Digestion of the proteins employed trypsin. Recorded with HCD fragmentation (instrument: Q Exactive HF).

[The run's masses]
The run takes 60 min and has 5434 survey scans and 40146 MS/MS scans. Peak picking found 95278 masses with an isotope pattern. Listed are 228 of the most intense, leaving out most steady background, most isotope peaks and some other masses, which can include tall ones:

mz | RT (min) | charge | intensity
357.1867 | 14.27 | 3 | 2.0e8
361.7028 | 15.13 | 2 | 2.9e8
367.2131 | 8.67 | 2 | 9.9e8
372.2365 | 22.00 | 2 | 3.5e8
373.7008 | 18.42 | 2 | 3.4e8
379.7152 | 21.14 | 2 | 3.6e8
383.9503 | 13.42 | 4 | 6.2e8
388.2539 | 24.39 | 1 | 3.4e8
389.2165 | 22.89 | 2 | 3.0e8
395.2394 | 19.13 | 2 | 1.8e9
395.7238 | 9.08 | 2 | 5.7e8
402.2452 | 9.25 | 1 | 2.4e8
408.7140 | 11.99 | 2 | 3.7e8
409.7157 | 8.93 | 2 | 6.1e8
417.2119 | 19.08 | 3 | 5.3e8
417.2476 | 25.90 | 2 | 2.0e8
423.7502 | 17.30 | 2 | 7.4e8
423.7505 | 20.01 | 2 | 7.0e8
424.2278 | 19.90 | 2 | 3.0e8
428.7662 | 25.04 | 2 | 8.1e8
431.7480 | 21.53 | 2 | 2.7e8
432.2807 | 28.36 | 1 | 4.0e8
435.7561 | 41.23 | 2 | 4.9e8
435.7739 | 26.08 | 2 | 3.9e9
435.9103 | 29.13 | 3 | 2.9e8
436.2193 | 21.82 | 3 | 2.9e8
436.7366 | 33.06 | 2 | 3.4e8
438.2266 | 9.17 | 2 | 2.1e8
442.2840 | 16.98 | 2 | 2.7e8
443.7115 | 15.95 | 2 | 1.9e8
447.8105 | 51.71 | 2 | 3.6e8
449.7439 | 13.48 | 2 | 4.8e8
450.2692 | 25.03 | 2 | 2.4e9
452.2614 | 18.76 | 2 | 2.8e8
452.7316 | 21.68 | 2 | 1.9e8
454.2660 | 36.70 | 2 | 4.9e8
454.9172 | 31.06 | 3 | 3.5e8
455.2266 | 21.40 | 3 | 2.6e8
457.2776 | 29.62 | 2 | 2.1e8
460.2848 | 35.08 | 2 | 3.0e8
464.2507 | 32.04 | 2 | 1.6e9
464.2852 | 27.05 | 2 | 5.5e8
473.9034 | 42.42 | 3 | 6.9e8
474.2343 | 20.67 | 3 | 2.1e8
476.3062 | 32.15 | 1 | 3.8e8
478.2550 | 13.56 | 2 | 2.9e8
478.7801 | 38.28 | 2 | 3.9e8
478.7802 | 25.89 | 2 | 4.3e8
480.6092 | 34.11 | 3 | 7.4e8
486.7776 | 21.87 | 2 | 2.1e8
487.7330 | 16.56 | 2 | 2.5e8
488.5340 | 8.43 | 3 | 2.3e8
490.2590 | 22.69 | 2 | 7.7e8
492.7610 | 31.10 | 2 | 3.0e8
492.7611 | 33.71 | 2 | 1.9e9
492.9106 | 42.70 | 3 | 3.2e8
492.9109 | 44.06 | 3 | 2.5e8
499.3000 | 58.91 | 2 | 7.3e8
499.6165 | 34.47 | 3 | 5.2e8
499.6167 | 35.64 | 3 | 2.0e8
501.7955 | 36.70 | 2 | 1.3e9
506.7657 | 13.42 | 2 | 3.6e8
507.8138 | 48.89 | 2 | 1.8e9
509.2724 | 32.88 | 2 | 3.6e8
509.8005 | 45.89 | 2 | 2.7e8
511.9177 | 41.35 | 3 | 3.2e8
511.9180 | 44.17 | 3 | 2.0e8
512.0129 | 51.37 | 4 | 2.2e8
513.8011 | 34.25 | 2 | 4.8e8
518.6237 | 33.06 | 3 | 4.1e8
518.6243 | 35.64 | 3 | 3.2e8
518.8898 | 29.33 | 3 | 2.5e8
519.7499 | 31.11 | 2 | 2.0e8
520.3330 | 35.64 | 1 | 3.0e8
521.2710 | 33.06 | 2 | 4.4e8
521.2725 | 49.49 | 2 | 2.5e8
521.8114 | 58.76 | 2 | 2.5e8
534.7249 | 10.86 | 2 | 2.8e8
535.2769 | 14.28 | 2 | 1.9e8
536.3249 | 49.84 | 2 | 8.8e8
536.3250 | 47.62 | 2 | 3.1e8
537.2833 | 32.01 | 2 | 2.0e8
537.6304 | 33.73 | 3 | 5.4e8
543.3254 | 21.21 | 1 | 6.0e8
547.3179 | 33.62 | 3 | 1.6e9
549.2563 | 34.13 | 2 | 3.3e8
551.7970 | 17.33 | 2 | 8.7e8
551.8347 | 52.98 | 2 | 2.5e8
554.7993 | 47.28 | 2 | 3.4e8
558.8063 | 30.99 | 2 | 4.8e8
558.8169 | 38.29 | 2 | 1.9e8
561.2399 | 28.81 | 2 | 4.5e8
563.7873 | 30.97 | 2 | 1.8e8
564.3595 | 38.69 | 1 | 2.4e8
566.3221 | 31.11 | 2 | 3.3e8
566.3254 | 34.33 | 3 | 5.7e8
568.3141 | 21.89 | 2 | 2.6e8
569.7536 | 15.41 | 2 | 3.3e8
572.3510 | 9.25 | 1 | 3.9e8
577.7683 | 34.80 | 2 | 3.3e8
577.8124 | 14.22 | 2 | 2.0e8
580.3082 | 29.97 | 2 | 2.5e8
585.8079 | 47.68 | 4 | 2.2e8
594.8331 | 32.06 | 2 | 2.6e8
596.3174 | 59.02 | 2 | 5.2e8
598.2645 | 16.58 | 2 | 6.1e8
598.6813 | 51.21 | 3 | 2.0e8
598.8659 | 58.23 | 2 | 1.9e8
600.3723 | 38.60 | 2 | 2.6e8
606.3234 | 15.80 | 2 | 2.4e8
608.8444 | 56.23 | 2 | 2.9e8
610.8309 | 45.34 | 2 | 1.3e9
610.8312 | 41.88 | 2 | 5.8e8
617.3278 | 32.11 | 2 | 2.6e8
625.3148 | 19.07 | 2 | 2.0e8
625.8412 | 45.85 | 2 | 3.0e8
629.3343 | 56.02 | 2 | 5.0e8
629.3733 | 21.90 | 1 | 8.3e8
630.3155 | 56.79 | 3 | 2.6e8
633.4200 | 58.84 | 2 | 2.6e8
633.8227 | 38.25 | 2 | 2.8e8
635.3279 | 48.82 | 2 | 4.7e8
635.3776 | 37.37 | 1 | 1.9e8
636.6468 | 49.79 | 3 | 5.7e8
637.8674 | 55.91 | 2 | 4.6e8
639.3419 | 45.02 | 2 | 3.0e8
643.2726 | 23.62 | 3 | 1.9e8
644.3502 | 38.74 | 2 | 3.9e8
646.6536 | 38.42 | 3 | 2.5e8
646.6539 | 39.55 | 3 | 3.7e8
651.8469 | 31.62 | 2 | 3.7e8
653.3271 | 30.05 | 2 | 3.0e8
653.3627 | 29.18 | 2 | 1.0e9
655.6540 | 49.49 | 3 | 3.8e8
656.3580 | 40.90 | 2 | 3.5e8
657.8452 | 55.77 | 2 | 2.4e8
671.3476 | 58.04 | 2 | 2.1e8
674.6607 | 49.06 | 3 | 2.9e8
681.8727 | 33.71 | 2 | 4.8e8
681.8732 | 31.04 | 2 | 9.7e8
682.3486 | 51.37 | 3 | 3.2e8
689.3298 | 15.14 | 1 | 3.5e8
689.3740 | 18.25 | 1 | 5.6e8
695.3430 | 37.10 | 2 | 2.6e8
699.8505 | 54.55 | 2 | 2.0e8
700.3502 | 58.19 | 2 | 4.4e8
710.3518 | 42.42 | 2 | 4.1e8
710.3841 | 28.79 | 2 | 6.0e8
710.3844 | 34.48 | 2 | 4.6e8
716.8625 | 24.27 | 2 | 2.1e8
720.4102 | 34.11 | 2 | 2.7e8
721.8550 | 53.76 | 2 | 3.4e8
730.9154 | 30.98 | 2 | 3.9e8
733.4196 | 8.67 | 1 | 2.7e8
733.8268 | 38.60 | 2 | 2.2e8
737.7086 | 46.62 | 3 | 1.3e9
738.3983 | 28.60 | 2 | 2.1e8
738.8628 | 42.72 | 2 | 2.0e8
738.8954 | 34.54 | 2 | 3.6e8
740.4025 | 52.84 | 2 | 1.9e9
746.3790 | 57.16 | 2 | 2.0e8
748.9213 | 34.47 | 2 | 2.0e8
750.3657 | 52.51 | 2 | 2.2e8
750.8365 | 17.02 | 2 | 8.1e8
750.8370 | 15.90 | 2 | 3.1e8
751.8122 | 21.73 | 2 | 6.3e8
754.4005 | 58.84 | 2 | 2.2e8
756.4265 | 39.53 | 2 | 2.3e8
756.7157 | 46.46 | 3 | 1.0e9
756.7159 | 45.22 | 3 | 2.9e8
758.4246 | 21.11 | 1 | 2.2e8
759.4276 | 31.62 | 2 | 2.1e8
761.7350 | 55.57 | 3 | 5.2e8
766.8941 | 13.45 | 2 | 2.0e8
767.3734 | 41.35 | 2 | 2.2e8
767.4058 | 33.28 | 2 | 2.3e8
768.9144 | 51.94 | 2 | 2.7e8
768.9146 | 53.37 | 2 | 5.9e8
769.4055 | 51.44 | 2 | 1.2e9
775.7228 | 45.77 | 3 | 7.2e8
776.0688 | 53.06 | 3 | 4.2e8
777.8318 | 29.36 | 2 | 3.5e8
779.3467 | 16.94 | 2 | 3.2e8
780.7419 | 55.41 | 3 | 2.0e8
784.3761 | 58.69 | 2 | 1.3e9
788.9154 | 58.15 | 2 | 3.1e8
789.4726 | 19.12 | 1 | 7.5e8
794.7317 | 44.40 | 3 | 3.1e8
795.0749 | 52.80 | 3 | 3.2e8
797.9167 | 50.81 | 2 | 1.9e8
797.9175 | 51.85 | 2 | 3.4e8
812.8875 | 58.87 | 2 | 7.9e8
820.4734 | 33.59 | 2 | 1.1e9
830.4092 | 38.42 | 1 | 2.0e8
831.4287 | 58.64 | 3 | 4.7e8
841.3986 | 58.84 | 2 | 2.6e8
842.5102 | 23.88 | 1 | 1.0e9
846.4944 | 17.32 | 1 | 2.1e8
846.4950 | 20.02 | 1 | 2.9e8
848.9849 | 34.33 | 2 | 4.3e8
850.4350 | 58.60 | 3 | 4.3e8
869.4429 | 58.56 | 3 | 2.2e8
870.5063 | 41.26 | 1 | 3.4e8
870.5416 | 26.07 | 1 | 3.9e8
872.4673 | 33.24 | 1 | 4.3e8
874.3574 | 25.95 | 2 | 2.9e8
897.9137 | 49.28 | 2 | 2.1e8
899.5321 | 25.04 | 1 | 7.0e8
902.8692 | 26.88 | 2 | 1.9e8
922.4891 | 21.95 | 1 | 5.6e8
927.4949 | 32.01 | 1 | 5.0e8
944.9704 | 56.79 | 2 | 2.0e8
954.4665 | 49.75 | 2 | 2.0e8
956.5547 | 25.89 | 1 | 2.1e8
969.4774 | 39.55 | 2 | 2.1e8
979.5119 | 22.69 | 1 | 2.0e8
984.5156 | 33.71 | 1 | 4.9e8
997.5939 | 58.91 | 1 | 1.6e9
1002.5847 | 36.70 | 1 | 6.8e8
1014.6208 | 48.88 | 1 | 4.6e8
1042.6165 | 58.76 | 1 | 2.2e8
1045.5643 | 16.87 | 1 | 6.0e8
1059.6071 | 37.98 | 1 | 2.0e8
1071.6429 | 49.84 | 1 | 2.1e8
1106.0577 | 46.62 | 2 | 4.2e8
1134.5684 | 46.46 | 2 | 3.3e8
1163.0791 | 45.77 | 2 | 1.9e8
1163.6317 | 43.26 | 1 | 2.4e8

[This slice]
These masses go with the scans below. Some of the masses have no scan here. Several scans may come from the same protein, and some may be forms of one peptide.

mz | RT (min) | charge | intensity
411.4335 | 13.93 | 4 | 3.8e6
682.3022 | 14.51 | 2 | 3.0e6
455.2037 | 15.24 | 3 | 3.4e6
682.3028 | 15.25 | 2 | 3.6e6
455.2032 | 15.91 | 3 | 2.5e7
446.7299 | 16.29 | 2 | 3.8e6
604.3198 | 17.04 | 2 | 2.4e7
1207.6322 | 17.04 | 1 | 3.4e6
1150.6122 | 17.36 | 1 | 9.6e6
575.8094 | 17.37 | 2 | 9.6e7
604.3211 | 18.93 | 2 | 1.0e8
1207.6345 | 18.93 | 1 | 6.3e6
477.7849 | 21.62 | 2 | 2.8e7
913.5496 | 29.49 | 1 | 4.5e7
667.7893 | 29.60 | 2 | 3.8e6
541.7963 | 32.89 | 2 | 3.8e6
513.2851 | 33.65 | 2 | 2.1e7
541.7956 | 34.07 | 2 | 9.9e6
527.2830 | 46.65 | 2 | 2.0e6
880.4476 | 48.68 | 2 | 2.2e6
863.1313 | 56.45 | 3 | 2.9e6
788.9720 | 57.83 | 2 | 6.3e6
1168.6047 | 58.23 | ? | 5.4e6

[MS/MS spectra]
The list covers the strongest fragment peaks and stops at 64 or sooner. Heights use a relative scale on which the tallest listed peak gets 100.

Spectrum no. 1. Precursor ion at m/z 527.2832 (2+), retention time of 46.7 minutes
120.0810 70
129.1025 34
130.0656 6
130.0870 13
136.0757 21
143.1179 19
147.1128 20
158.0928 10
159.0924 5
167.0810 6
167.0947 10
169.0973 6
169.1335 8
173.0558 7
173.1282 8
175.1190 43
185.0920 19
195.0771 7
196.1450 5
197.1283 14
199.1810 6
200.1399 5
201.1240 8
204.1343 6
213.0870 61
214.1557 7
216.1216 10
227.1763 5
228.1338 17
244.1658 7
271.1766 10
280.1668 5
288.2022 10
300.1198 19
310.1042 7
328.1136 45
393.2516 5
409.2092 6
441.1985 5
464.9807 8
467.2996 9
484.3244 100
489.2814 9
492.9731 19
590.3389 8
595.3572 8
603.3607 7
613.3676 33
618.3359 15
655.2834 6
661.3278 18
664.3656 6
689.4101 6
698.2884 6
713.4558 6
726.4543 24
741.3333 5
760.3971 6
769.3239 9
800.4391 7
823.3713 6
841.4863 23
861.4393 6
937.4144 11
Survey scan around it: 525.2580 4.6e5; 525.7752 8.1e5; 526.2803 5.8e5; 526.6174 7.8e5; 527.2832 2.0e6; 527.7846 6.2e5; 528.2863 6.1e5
Best hit: (fo)-SPDLEPVLR
Confidence: 0.90
Peak identities: 158.0928 y1-NH3, 169.1335 int(PV-CO), 175.1190 y1, 185.0920 a2, 195.0771 b2-H2O, 197.1283 int(PV), 213.0870 b2, 271.1766 y2-NH3, 288.2022 y2, 300.1198 a3, 310.1042 b3-H2O, 328.1136 b3, 441.1985 b4, 467.2996 y4-NH3, 484.3244 y4, 595.3572 y5-H2O, 613.3676 y5, 726.4543 y6, 841.4863 y7, 861.4393 b8-H2O

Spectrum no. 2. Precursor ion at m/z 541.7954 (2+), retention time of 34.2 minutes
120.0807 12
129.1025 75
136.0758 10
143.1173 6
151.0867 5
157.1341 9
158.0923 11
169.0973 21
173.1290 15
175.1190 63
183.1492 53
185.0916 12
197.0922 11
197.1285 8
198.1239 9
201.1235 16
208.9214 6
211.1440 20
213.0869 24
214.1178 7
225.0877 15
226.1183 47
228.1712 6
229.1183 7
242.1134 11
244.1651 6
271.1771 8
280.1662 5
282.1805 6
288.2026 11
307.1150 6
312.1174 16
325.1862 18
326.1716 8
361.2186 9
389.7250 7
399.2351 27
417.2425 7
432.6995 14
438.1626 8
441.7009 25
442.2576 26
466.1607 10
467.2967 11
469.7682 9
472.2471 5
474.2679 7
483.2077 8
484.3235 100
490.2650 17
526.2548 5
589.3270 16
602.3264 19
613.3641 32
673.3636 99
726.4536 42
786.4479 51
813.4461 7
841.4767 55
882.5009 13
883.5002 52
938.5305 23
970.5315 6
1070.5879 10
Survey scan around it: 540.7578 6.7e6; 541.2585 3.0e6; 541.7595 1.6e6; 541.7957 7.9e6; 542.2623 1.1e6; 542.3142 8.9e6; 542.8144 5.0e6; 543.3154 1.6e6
Compared with scan 1, the neutral mass is about 29.02 Da heavier. Recurring here: scan 1's y1, y2, y4, y5, y6 and y7. Moved by the same mass: scan 1's b2 to 242.1134.
Best hit: (cam)-SPDLEPVLR
Confidence: 0.85
Peak identities: 158.0923 y1-NH3, 175.1190 y1, 214.1178 a2, 242.1134 b2, 271.1771 y2-NH3, 288.2026 y2, 326.1716 int(PDL), 467.2967 y4-NH3, 469.7682 y8²⁺, 484.3235 y4, 613.3641 y5, 726.4536 y6, 841.4767 y7, 938.5305 y8

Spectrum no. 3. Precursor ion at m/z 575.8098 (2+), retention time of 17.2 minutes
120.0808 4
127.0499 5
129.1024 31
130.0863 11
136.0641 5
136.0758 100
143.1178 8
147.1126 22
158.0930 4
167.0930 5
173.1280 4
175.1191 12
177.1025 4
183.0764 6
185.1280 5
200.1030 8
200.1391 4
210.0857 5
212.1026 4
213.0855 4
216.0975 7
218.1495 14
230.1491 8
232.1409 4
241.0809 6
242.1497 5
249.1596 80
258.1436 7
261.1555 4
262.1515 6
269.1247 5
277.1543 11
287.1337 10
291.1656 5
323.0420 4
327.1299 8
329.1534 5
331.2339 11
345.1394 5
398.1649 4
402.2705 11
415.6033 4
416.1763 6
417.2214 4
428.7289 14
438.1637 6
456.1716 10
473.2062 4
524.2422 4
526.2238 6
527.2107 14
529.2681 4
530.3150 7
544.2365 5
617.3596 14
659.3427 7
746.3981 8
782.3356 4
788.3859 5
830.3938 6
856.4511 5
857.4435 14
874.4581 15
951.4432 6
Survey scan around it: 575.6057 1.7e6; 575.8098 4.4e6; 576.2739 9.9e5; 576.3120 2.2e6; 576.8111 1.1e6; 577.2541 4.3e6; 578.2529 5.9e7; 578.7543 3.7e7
Best hit: YIQESQALAK
Confidence: 0.99
Peak identities: 129.1024 y1-H2O, 130.0863 y1-NH3, 136.0758 immonium Y, 147.1126 y1, 185.1280 int(AL), 200.1030 int(QA), 200.1391 y2-H2O, 216.0975 int(SQ), 218.1495 y2, 242.1497 int(IQ), 249.1596 a2, 269.1247 int(SQA-H2O), 277.1543 b2, 287.1337 int(SQA), 327.1299 int(QES-H2O), 331.2339 y3, 345.1394 int(QES), 402.2705 y4, 416.1763 int(ESQA), 428.7289 y8-H2O²⁺, 617.3596 y6, 746.3981 y7, 856.4511 y8-H2O, 874.4581 y8

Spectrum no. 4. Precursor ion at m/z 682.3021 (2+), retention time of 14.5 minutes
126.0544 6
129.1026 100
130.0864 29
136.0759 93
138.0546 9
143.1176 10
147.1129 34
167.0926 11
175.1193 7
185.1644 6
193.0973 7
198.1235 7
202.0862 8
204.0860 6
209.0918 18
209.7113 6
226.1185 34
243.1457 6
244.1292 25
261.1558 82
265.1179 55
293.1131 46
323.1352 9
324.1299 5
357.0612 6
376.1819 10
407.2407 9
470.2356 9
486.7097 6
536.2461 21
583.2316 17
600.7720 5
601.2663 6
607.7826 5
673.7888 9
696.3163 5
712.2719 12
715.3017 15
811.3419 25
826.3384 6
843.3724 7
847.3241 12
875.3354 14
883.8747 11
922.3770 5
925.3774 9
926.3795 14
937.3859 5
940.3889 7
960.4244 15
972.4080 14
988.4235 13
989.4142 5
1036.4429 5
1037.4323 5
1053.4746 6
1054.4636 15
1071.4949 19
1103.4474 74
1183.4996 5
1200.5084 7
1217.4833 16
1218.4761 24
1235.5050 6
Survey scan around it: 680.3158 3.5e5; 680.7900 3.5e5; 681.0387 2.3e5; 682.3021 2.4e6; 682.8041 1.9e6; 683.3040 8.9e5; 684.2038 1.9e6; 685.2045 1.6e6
Best hit: YEVEH(cam)C(cam)LDNK
Confidence: 0.75
Peak identities: 129.1026 y1-H2O, 130.0864 y1-NH3, 136.0759 immonium Y, 147.1129 y1, 243.1457 y2-H2O, 244.1292 y2-NH3, 261.1558 y2, 265.1179 a2, 293.1131 b2, 324.1299 int(EH(cam)), 376.1819 y3, 486.7097 y7²⁺, 536.2461 y8²⁺, 583.2316 int(VEH(cam)C(cam)), 600.7720 y9²⁺, 673.7888 precursor-NH3²⁺, 715.3017 b5, 826.3384 y6-NH3, 843.3724 y6, 875.3354 b6, 960.4244 a7, 972.4080 y7, 988.4235 b7, 1053.4746 y8-H2O, 1054.4636 y8-NH3, 1071.4949 y8, 1103.4474 b8, 1183.4996 y9-NH3, 1200.5084 y9, 1217.4833 b9

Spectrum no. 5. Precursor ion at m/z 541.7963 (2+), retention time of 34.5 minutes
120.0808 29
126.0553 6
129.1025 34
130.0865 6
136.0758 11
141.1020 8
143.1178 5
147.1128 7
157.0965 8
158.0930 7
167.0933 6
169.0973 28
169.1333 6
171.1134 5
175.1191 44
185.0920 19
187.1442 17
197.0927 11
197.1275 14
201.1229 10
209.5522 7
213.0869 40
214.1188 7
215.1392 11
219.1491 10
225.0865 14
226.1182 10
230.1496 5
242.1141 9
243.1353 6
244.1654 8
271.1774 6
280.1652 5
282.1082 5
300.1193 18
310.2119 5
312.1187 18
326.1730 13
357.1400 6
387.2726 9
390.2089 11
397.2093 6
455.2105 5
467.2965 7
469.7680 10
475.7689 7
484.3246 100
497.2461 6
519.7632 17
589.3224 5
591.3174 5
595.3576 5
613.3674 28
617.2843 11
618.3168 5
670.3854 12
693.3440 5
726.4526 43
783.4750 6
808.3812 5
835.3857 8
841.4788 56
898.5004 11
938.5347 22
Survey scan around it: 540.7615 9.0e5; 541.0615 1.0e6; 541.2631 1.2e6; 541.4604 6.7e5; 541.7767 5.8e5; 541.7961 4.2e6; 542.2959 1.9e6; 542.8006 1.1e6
Best hit: not identified

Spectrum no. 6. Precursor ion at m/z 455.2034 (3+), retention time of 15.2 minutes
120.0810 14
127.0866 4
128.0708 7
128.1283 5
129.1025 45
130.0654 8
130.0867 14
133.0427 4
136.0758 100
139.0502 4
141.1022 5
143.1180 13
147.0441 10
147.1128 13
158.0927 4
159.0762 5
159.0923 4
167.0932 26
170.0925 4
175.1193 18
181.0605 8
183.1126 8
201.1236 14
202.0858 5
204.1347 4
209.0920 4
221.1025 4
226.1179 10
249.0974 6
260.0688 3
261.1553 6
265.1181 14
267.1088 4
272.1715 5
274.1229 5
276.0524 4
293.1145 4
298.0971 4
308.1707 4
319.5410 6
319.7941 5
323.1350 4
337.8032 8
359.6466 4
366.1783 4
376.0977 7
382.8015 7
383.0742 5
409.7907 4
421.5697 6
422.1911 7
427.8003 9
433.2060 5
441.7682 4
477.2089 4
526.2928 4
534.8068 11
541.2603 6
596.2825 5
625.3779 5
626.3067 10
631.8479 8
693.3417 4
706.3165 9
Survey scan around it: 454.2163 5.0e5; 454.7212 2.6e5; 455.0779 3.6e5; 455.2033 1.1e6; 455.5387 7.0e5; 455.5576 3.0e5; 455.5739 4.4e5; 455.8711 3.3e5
Best hit: YEVEHC(cam)LD(cam)NK
Confidence: 0.75
Peak identities: 129.1025 y1-H2O, 130.0867 y1-NH3, 133.0427 immonium C(cam), 136.0758 immonium Y, 147.1128 y1, 261.1553 y2, 265.1181 a2, 293.1145 b2, 366.1783 int(VEH), 422.1911 y6²⁺, 433.2060 y3, 706.3165 y5

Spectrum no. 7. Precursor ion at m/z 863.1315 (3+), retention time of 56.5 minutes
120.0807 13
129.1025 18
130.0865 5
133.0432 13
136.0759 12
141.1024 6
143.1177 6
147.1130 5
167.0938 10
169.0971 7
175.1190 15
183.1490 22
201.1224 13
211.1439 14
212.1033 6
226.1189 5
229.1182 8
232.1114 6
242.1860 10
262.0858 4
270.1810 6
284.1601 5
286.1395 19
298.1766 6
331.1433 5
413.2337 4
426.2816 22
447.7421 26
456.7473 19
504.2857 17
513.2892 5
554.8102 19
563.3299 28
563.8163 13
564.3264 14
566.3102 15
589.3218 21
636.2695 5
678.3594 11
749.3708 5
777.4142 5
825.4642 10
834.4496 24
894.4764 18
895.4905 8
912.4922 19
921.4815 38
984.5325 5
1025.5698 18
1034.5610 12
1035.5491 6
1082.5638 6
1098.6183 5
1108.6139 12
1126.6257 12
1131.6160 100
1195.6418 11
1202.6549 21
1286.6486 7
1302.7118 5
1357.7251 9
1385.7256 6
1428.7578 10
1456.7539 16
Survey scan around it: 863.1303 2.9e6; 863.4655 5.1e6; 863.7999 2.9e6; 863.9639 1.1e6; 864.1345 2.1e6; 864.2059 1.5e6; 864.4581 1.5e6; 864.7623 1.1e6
Best hit: (cam)-VLRPGSSASLTC(cam)VAPLSGVDFQLR
Confidence: 0.70
Peak identities: 120.0807 immonium F, 129.1025 a1, 133.0432 immonium C(cam), 141.1024 int(AP-CO), 169.0971 int(AP), 175.1190 y1, 183.1490 int(PL-CO), 201.1224 int(SL), 211.1439 int(PL), 242.1860 a2, 262.0858 int(TC(cam)), 270.1810 b2, 298.1766 int(PLS), 331.1433 int(C(cam)VA), 413.2337 b8²⁺, 426.2816 b3, 447.7421 b9-H2O²⁺, 456.7473 b9²⁺, 504.2857 b10-H2O²⁺, 513.2892 b10²⁺, 554.8102 b11-H2O²⁺, 563.3299 y4, 563.8163 b11²⁺, 566.3102 y10²⁺, 678.3594 y5, 777.4142 y6, 825.4642 b8, 834.4496 y7, 894.4764 b9-H2O, 912.4922 b9, 921.4815 y8, 1025.5698 b10, 1034.5610 y9, 1108.6139 b11-H2O, 1126.6257 b11, 1131.6160 y10, 1202.6549 y11, 1286.6486 b12, 1357.7251 a13, 1385.7256 b13, 1428.7578 a14, 1456.7539 b14

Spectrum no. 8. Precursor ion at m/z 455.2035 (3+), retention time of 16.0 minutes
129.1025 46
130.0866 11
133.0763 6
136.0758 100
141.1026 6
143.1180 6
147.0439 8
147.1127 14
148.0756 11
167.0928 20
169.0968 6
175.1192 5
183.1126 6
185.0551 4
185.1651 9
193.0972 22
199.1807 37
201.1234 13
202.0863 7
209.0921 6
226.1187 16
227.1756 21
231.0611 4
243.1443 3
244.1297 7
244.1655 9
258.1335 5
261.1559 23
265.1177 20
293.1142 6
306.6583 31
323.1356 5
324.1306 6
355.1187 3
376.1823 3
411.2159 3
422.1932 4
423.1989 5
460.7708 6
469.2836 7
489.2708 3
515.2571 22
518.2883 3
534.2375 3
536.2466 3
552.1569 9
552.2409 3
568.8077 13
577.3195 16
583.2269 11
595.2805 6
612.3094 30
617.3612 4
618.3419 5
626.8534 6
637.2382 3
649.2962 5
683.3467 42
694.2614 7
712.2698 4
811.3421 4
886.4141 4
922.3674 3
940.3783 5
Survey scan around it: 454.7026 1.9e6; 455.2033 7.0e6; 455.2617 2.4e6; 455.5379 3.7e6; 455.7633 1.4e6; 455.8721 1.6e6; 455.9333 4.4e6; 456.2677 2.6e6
Best hit: YEVEH(cam)C(cam)LDNK
Confidence: 0.70
Peak identities: 129.1025 y1-H2O, 130.0866 y1-NH3, 136.0758 immonium Y, 147.1127 y1, 243.1443 y2-H2O, 244.1297 y2-NH3, 261.1559 y2, 265.1177 a2, 293.1142 b2, 376.1823 y3, 422.1932 y6²⁺, 423.1989 int(VEH(cam)), 489.2708 y4, 536.2466 y8²⁺, 552.2409 int(EVEH(cam)), 583.2269 int(VEH(cam)C(cam)), 649.2962 y5

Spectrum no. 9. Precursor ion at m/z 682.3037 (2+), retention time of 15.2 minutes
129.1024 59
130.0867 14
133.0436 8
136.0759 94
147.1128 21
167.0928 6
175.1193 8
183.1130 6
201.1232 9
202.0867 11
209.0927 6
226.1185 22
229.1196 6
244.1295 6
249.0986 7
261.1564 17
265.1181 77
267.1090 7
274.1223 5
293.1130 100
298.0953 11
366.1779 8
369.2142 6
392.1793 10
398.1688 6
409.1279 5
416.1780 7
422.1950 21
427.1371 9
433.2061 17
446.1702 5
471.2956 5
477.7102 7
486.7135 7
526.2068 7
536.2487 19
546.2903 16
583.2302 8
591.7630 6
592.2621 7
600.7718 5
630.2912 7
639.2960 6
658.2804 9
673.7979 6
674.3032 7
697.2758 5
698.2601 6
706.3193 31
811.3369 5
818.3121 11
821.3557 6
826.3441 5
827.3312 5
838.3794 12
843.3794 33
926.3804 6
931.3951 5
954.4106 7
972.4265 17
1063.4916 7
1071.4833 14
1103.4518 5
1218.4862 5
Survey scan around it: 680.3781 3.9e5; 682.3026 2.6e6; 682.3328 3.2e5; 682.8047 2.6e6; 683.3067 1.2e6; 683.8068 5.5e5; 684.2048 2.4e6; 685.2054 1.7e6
Best hit: YEVEHC(cam)LD(cam)NK
Confidence: 0.90
Peak identities: 129.1024 y1-H2O, 130.0867 y1-NH3, 133.0436 immonium C(cam), 136.0759 immonium Y, 147.1128 y1, 201.1232 int(EV-CO), 229.1196 int(EV), 244.1295 y2-NH3, 249.0986 int(EH-H2O), 261.1564 y2, 265.1181 a2, 267.1090 int(EH), 274.1223 int(C(cam)L), 293.1130 b2, 298.0953 int(HC(cam)), 366.1779 int(VEH), 392.1793 b3, 409.1279 int(EHC(cam)-H2O), 416.1780 y3-NH3, 422.1950 y6²⁺, 427.1371 int(EHC(cam)), 433.2061 y3, 446.1702 int(C(cam)LD(cam)), 477.7102 y7-H2O²⁺, 486.7135 y7²⁺, 526.2068 int(VEHC(cam)), 536.2487 y8²⁺, 546.2903 y4, 583.2302 int(HC(cam)LD(cam)), 591.7630 y9-H2O²⁺, 592.2621 y9-NH3²⁺, 600.7718 y9²⁺, 630.2912 a5, 658.2804 b5, 673.7979 precursor-NH3²⁺, 674.3032 precursor-NH3²⁺ M+1, 706.3193 y5, 818.3121 b6, 826.3441 y6-NH3, 843.3794 y6, 931.3951 b7, 954.4106 y7-H2O, 972.4265 y7, 1071.4833 y8, 1103.4518 b8

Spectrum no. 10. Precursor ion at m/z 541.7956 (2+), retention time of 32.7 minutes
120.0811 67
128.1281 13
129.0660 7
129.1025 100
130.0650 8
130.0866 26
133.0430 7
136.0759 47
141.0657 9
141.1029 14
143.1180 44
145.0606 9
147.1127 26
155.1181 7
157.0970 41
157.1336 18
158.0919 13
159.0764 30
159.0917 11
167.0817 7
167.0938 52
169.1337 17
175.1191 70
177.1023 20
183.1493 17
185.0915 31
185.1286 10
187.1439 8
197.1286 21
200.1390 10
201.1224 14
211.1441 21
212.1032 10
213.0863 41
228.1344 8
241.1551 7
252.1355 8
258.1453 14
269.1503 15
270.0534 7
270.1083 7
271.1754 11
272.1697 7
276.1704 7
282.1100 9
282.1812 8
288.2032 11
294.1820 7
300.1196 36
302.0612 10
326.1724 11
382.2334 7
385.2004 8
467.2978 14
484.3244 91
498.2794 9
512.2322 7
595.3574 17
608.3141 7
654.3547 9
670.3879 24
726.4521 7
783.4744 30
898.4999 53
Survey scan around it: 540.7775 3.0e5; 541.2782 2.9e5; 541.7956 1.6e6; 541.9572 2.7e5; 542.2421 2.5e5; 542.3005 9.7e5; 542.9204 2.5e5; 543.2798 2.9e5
The same precursor as scan 2, but 2 min earlier. A modification may sit on another residue here, which would move the fragments between the two sites. Recurring here: scan 2's y1, y2 and y4.
Best hit: SPDLE(cam)PVLR
Confidence: 0.75
Peak identities: 157.0970 a2, 158.0919 y1-NH3, 167.0817 b2-H2O, 175.1191 y1, 185.0915 b2, 271.1754 y2-NH3, 282.1100 b3-H2O, 288.2032 y2, 300.1196 b3, 326.1724 int(PDL), 467.2978 y4-NH3, 484.3244 y4, 498.2794 y8²⁺, 512.2322 int(PDLE(cam)), 670.3879 y5, 783.4744 y6, 898.4999 y7

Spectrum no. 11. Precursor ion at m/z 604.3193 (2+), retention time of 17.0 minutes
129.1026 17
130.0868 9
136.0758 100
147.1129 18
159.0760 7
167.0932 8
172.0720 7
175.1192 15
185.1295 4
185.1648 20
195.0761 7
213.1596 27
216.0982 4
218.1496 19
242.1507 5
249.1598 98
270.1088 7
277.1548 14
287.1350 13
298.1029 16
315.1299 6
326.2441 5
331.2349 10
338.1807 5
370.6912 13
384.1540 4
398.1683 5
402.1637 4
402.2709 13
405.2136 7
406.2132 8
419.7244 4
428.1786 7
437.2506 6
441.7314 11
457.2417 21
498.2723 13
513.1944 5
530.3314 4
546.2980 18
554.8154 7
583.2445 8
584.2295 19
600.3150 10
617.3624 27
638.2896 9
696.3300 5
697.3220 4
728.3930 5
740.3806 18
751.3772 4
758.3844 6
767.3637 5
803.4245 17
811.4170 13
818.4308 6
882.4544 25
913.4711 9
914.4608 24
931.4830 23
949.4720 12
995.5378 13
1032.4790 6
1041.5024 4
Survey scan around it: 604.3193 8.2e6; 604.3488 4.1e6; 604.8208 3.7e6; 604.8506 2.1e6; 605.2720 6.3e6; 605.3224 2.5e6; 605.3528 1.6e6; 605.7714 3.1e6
Compared with scan 3, the neutral mass is about 57.02 Da heavier. The peaks in common include scan 3's b2, y1, y2, y3, y4 and y6. Shifted by that mass: that scan's y7 to 803.4245, y8 to 931.4830.
Best hit: YIQE(cam)SQALAK
Confidence: 0.90
Peak identities: 129.1026 y1-H2O, 130.0868 y1-NH3, 136.0758 immonium Y, 147.1129 y1, 185.1295 int(AL), 216.0982 int(SQ), 218.1496 y2, 242.1507 int(IQ), 249.1598 a2, 277.1548 b2, 287.1350 int(SQA), 315.1299 int(QE(cam)), 331.2349 y3, 384.1540 int(QE(cam)S-H2O), 402.1637 int(QE(cam)S), 402.2709 y4, 405.2136 b3, 457.2417 y8-H2O²⁺, 530.3314 y5, 617.3624 y6, 803.4245 y7, 913.4711 y8-H2O, 914.4608 y8-NH3, 931.4830 y8

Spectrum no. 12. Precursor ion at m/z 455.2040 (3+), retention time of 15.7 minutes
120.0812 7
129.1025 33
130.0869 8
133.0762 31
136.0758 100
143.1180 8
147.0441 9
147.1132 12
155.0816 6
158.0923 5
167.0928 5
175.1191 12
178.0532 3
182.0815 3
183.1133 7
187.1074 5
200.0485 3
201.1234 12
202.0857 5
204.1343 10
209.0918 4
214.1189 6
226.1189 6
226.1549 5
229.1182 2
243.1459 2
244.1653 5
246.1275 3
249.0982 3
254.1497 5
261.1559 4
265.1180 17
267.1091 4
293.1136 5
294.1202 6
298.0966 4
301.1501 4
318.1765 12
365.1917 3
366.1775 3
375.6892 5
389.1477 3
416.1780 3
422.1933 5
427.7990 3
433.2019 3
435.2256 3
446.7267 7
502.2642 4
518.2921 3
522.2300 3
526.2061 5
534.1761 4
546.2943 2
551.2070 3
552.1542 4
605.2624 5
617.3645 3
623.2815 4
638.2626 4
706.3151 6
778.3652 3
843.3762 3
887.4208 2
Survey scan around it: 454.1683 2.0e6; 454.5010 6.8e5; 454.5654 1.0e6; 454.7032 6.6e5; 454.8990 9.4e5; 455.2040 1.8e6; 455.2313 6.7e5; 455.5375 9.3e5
Same neutral mass as scan 9, at another charge and at about the same time. The peaks in common include scan 9's b2, y1, y2, y3, y4, y5, y6 and y6²⁺.
Best hit: YEVEHC(cam)LD(cam)NK
Confidence: 0.50
Peak identities: 129.1025 y1-H2O, 130.0869 y1-NH3, 136.0758 immonium Y, 147.1132 y1, 243.1459 y2-H2O, 261.1559 y2, 265.1180 a2, 293.1136 b2, 366.1775 int(VEH), 416.1780 y3-NH3, 422.1933 y6²⁺, 433.2019 y3, 526.2061 int(VEHC(cam)), 546.2943 y4, 706.3151 y5, 843.3762 y6

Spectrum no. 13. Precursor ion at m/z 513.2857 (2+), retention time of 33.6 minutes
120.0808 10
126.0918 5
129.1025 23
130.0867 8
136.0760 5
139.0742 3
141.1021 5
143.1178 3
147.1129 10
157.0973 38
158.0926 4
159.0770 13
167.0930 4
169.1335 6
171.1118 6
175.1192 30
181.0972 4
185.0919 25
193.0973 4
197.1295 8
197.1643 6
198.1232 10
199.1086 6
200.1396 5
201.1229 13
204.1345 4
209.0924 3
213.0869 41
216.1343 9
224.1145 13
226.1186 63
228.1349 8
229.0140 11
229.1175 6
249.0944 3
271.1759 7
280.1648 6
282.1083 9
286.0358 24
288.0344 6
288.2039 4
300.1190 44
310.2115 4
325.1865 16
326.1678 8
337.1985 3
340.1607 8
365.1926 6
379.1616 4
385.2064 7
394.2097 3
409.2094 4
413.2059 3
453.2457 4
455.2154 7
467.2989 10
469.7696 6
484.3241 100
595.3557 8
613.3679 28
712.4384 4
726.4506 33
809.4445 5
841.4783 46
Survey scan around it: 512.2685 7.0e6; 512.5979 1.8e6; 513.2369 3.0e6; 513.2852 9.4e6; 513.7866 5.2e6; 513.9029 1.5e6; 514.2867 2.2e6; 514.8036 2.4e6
Against scan 2, the neutral mass is about 57.02 Da lighter. The peaks in common include that scan's y1, y2, y4, y5, y6, y7 and y8²⁺. Shifted by that mass: scan 2's b2 to 185.0919.
Best hit: SPDLEPVLR
Confidence: 0.99
Peak identities: 157.0973 a2, 158.0926 y1-NH3, 169.1335 int(PV-CO), 175.1192 y1, 185.0919 b2, 197.1295 int(PV), 201.1229 int(DL-CO), 213.0869 int(PD), 229.1175 int(DL), 271.1759 y2-NH3, 282.1083 b3-H2O, 288.2039 y2, 300.1190 b3, 310.2115 int(PVL), 385.2064 a4, 413.2059 b4, 455.2154 int(PDLE), 467.2989 y4-NH3, 469.7696 y8²⁺, 484.3241 y4, 595.3557 y5-H2O, 613.3679 y5, 726.4506 y6, 841.4783 y7

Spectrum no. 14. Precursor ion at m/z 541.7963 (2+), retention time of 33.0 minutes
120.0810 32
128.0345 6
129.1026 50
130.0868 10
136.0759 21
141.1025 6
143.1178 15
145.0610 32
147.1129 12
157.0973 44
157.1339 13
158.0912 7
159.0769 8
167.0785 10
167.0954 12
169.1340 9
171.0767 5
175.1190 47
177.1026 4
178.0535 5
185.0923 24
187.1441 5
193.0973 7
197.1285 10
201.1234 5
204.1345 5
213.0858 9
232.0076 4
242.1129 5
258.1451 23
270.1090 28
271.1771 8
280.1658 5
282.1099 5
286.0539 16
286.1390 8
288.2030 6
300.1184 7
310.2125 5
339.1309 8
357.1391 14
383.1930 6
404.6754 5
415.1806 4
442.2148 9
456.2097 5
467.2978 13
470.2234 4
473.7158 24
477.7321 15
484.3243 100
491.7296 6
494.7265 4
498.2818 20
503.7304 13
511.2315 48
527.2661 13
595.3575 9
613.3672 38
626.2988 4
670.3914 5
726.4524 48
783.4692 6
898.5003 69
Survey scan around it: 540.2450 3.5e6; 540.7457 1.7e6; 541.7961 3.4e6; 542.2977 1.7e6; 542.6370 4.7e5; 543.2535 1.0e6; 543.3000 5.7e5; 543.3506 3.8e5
The same precursor as scan 2. A modification may sit on another residue here, which would move the fragments between the two sites. Shared peaks include scan 2's y1, y2, y4, y5 and y6.
Best hit: SPD(cam)LEPVLR
Confidence: 0.75
Peak identities: 157.0973 a2, 158.0912 y1-NH3, 169.1340 int(PV-CO), 175.1190 y1, 185.0923 b2, 197.1285 int(PV), 242.1129 int(PD(cam)-CO), 258.1451 int(D(cam)L-CO), 270.1090 int(PD(cam)), 271.1771 y2-NH3, 286.1390 int(D(cam)L), 288.2030 y2, 310.2125 int(PVL), 339.1309 b3-H2O, 357.1391 b3, 383.1930 int(PD(cam)L), 415.1806 int(D(cam)LE), 467.2978 y4-NH3, 470.2234 b4, 484.3243 y4, 498.2818 y8²⁺, 595.3575 y5-H2O, 613.3672 y5, 726.4524 y6, 898.5003 y7

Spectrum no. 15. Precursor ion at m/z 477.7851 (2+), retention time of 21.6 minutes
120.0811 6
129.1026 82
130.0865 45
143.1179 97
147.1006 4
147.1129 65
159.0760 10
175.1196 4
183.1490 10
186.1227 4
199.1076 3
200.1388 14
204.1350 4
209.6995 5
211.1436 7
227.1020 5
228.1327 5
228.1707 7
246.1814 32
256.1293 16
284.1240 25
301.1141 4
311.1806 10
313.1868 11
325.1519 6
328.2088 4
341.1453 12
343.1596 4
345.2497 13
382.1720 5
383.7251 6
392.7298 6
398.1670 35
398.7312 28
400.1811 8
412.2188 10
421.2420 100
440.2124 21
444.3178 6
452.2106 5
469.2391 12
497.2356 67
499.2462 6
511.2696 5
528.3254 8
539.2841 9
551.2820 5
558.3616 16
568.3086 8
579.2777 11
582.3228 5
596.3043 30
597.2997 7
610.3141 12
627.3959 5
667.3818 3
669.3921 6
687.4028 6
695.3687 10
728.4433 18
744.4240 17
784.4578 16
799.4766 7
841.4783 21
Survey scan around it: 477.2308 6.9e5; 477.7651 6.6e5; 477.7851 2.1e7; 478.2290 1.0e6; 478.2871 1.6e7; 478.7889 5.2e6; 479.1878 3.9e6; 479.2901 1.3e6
Best hit: LPE(cam)NVVVK
Confidence: 0.60
Close rivals: (cam)-LPENVVVK, probability 0.30
The peaks do not settle the modification site.
Peak identities, assuming the first: 129.1026 y1-H2O, 130.0865 y1-NH3, 147.1129 y1, 183.1490 a2, 211.1436 b2, 228.1707 y2-H2O, 246.1814 y2, 313.1868 int(NVV), 345.2497 y3, 382.1720 int(E(cam)NV-H2O), 398.1670 int(PE(cam)N), 400.1811 int(E(cam)NV), 421.2420 y7²⁺, 444.3178 y4, 497.2356 int(PE(cam)NV), 558.3616 y5, 582.3228 a5, 596.3043 int(PE(cam)NVV), 610.3141 b5, 695.3687 int(PE(cam)NVVV), 744.4240 y6, 841.4783 y7

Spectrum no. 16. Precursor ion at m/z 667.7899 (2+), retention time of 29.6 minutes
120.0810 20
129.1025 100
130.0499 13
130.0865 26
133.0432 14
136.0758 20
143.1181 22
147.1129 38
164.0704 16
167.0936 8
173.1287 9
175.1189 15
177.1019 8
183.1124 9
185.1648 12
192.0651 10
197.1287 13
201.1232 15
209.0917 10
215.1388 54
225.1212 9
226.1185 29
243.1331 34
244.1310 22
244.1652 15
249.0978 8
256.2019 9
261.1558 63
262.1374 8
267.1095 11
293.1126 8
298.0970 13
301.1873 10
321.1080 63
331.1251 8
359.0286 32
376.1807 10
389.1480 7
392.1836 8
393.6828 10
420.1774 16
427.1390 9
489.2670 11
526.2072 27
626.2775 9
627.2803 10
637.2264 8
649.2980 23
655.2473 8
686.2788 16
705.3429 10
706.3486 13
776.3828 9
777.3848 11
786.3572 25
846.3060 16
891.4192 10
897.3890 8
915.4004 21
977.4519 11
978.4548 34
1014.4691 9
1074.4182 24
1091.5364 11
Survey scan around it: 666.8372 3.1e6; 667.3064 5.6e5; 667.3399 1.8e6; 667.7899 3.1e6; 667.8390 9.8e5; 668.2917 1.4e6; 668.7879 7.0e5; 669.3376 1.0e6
Against scan 9, the neutral mass is about 29.03 Da lighter. Recurring here: that scan's y1 and y2. Moved by the same mass: that scan's b8 to 1074.4182.
Best hit: (fo)-YEVEHC(cam)LDNK
Confidence: 0.90
Peak identities: 129.1025 y1-H2O, 130.0865 y1-NH3, 133.0432 immonium C(cam), 136.0758 immonium Y, 147.1129 y1, 164.0704 a1, 192.0651 b1, 244.1310 y2-NH3, 261.1558 y2, 293.1126 a2, 321.1080 b2, 376.1807 y3, 389.1480 int(C(cam)LD), 392.1836 a3, 393.6828 y6²⁺, 420.1774 b3, 427.1390 int(EHC(cam)), 489.2670 y4, 526.2072 int(VEHC(cam)), 649.2980 y5, 686.2788 b5, 786.3572 y6, 846.3060 b6, 897.3890 y7-H2O, 915.4004 y7, 1014.4691 y8, 1074.4182 b8

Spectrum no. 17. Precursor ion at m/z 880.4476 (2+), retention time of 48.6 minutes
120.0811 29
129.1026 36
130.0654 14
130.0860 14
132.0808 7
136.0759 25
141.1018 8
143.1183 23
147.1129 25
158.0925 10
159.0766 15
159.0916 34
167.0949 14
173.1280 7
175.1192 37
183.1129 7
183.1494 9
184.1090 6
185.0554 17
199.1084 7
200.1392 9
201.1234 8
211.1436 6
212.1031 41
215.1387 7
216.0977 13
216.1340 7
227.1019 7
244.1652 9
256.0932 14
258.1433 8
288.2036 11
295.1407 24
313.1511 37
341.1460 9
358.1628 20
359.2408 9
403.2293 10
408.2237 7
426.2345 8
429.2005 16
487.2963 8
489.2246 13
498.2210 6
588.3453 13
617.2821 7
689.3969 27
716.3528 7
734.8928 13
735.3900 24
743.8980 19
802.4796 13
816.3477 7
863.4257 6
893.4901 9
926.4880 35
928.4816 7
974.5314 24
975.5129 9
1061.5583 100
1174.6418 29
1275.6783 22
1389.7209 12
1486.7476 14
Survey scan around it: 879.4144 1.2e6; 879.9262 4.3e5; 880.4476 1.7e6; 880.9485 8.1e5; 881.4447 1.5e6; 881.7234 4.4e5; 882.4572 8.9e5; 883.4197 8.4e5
Best hit: DSAPNTLSD(cam)LTTQALR
Confidence: 0.90
Peak identities: 158.0925 y1-NH3, 175.1192 y1, 185.0554 b2-H2O, 256.0932 b3-H2O, 288.2036 y2, 295.1407 int(PNT-H2O), 313.1511 int(PNT), 359.2408 y3, 426.2345 int(PNTL), 487.2963 y4, 588.3453 y5, 689.3969 y6, 734.8928 y13-H2O²⁺, 735.3900 y13-NH3²⁺, 743.8980 y13²⁺, 802.4796 y7, 974.5314 y8, 1061.5583 y9, 1174.6418 y10, 1275.6783 y11, 1389.7209 y12

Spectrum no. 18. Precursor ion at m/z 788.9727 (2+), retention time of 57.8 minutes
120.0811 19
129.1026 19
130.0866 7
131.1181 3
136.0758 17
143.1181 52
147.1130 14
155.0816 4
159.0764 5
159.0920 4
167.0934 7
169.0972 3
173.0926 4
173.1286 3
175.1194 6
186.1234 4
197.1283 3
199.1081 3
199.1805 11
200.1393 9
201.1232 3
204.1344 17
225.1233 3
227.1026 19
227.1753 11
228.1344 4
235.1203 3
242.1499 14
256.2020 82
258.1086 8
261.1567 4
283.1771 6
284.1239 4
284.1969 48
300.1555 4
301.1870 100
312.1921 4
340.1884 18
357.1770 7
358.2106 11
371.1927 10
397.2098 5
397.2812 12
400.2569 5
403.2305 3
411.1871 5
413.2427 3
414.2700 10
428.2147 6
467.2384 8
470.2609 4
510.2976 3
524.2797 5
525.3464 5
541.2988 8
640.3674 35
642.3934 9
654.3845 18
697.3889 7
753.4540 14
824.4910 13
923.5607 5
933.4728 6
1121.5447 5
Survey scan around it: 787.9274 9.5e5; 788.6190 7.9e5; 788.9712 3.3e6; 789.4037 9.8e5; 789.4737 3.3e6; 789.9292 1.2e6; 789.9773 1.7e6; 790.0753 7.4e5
Best hit: (cam)-LLLQEVALPEIPGK
Confidence: 0.75
Peak identities: 129.1026 y1-H2O, 130.0866 y1-NH3, 143.1181 a1, 147.1130 y1, 155.0816 int(PG), 186.1234 y2-H2O, 199.1081 int(PE-CO), 199.1805 int(LL-CO), 204.1344 y2, 227.1026 int(PE), 227.1753 int(LL), 242.1499 int(LQ), 256.2020 a2, 258.1086 int(QE), 283.1771 y3-H2O, 284.1969 b2, 300.1555 int(EVA), 301.1870 y3, 340.1884 int(LPE), 357.1770 int(QEV), 371.1927 int(LQE), 397.2098 int(EIPG), 397.2812 b3, 413.2427 int(EVAL), 414.2700 y4, 428.2147 int(QEVA), 470.2609 int(LQEV), 525.3464 b4, 640.3674 y6, 654.3845 b5, 753.4540 b6, 824.4910 b7, 923.5607 y9

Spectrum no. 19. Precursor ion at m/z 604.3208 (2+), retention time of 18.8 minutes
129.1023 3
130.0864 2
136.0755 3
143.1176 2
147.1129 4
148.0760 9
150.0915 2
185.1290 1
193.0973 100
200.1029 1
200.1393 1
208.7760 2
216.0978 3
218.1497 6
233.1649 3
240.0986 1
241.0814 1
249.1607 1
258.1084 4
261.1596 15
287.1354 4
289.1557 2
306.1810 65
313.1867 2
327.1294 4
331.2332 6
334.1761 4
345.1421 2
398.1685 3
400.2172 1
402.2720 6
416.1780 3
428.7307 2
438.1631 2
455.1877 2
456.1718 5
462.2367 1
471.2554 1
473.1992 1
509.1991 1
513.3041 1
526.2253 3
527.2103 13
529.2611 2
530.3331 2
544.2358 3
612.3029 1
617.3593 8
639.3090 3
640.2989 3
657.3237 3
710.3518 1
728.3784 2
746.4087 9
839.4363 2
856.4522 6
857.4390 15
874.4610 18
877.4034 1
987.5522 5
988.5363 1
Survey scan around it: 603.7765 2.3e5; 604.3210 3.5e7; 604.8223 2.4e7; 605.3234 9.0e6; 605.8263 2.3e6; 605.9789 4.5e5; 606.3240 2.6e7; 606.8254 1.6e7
The same precursor as scan 11, but 2 min later. A modification may sit on another residue here, which would move the fragments between the two sites. The peaks in common include scan 11's y1, y2, y3, y4, y5 and y6.
Best hit: (cam)-YIQESQALAK
Confidence: 0.85
Peak identities: 129.1023 y1-H2O, 130.0864 y1-NH3, 136.0755 immonium Y, 147.1129 y1, 185.1290 int(AL), 193.0973 a1, 200.1029 int(QA), 200.1393 y2-H2O, 216.0978 int(SQ), 218.1497 y2, 240.0986 int(QE-H2O), 258.1084 int(QE), 287.1354 int(SQA), 306.1810 a2, 313.1867 int(QAL), 327.1294 int(QES-H2O), 331.2332 y3, 334.1761 b2, 345.1421 int(QES), 400.2172 int(SQAL), 402.2720 y4, 416.1780 int(ESQA), 428.7307 y8-H2O²⁺, 462.2367 b3, 473.1992 int(QESQ), 513.3041 y5-NH3, 530.3331 y5, 617.3593 y6, 746.4087 y7, 856.4522 y8-H2O, 857.4390 y8-NH3, 874.4610 y8, 877.4034 b7, 987.5522 y9

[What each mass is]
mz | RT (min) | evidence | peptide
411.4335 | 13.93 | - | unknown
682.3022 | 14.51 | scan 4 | YEVEH(cam)C(cam)LDNK (uncertain)
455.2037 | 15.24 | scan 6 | YEVEHC(cam)LD(cam)NK (uncertain)
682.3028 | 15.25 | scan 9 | YEVEHC(cam)LD(cam)NK
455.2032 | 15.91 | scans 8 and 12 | YEVEH(cam)C(cam)LDNK (uncertain)
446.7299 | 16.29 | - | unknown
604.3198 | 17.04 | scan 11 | YIQE(cam)SQALAK
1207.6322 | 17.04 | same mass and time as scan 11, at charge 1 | YIQE(cam)SQALAK
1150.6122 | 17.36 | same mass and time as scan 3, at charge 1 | YIQESQALAK
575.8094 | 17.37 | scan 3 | YIQESQALAK
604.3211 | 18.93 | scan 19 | (cam)-YIQESQALAK
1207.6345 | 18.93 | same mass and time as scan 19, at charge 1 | (cam)-YIQESQALAK
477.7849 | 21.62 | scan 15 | LPE(cam)NVVVK (site uncertain)
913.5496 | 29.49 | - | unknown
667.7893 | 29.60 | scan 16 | (fo)-YEVEHC(cam)LDNK
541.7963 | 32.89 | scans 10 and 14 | SPD(cam)LEPVLR (uncertain)
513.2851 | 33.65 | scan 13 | SPDLEPVLR
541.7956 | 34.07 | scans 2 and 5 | (cam)-SPDLEPVLR
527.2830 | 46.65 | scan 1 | (fo)-SPDLEPVLR
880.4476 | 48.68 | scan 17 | DSAPNTLSD(cam)LTTQALR
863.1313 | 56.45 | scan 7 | (cam)-VLRPGSSASLTC(cam)VAPLSGVDFQLR (uncertain)
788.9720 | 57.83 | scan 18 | (cam)-LLLQEVALPEIPGK (uncertain)
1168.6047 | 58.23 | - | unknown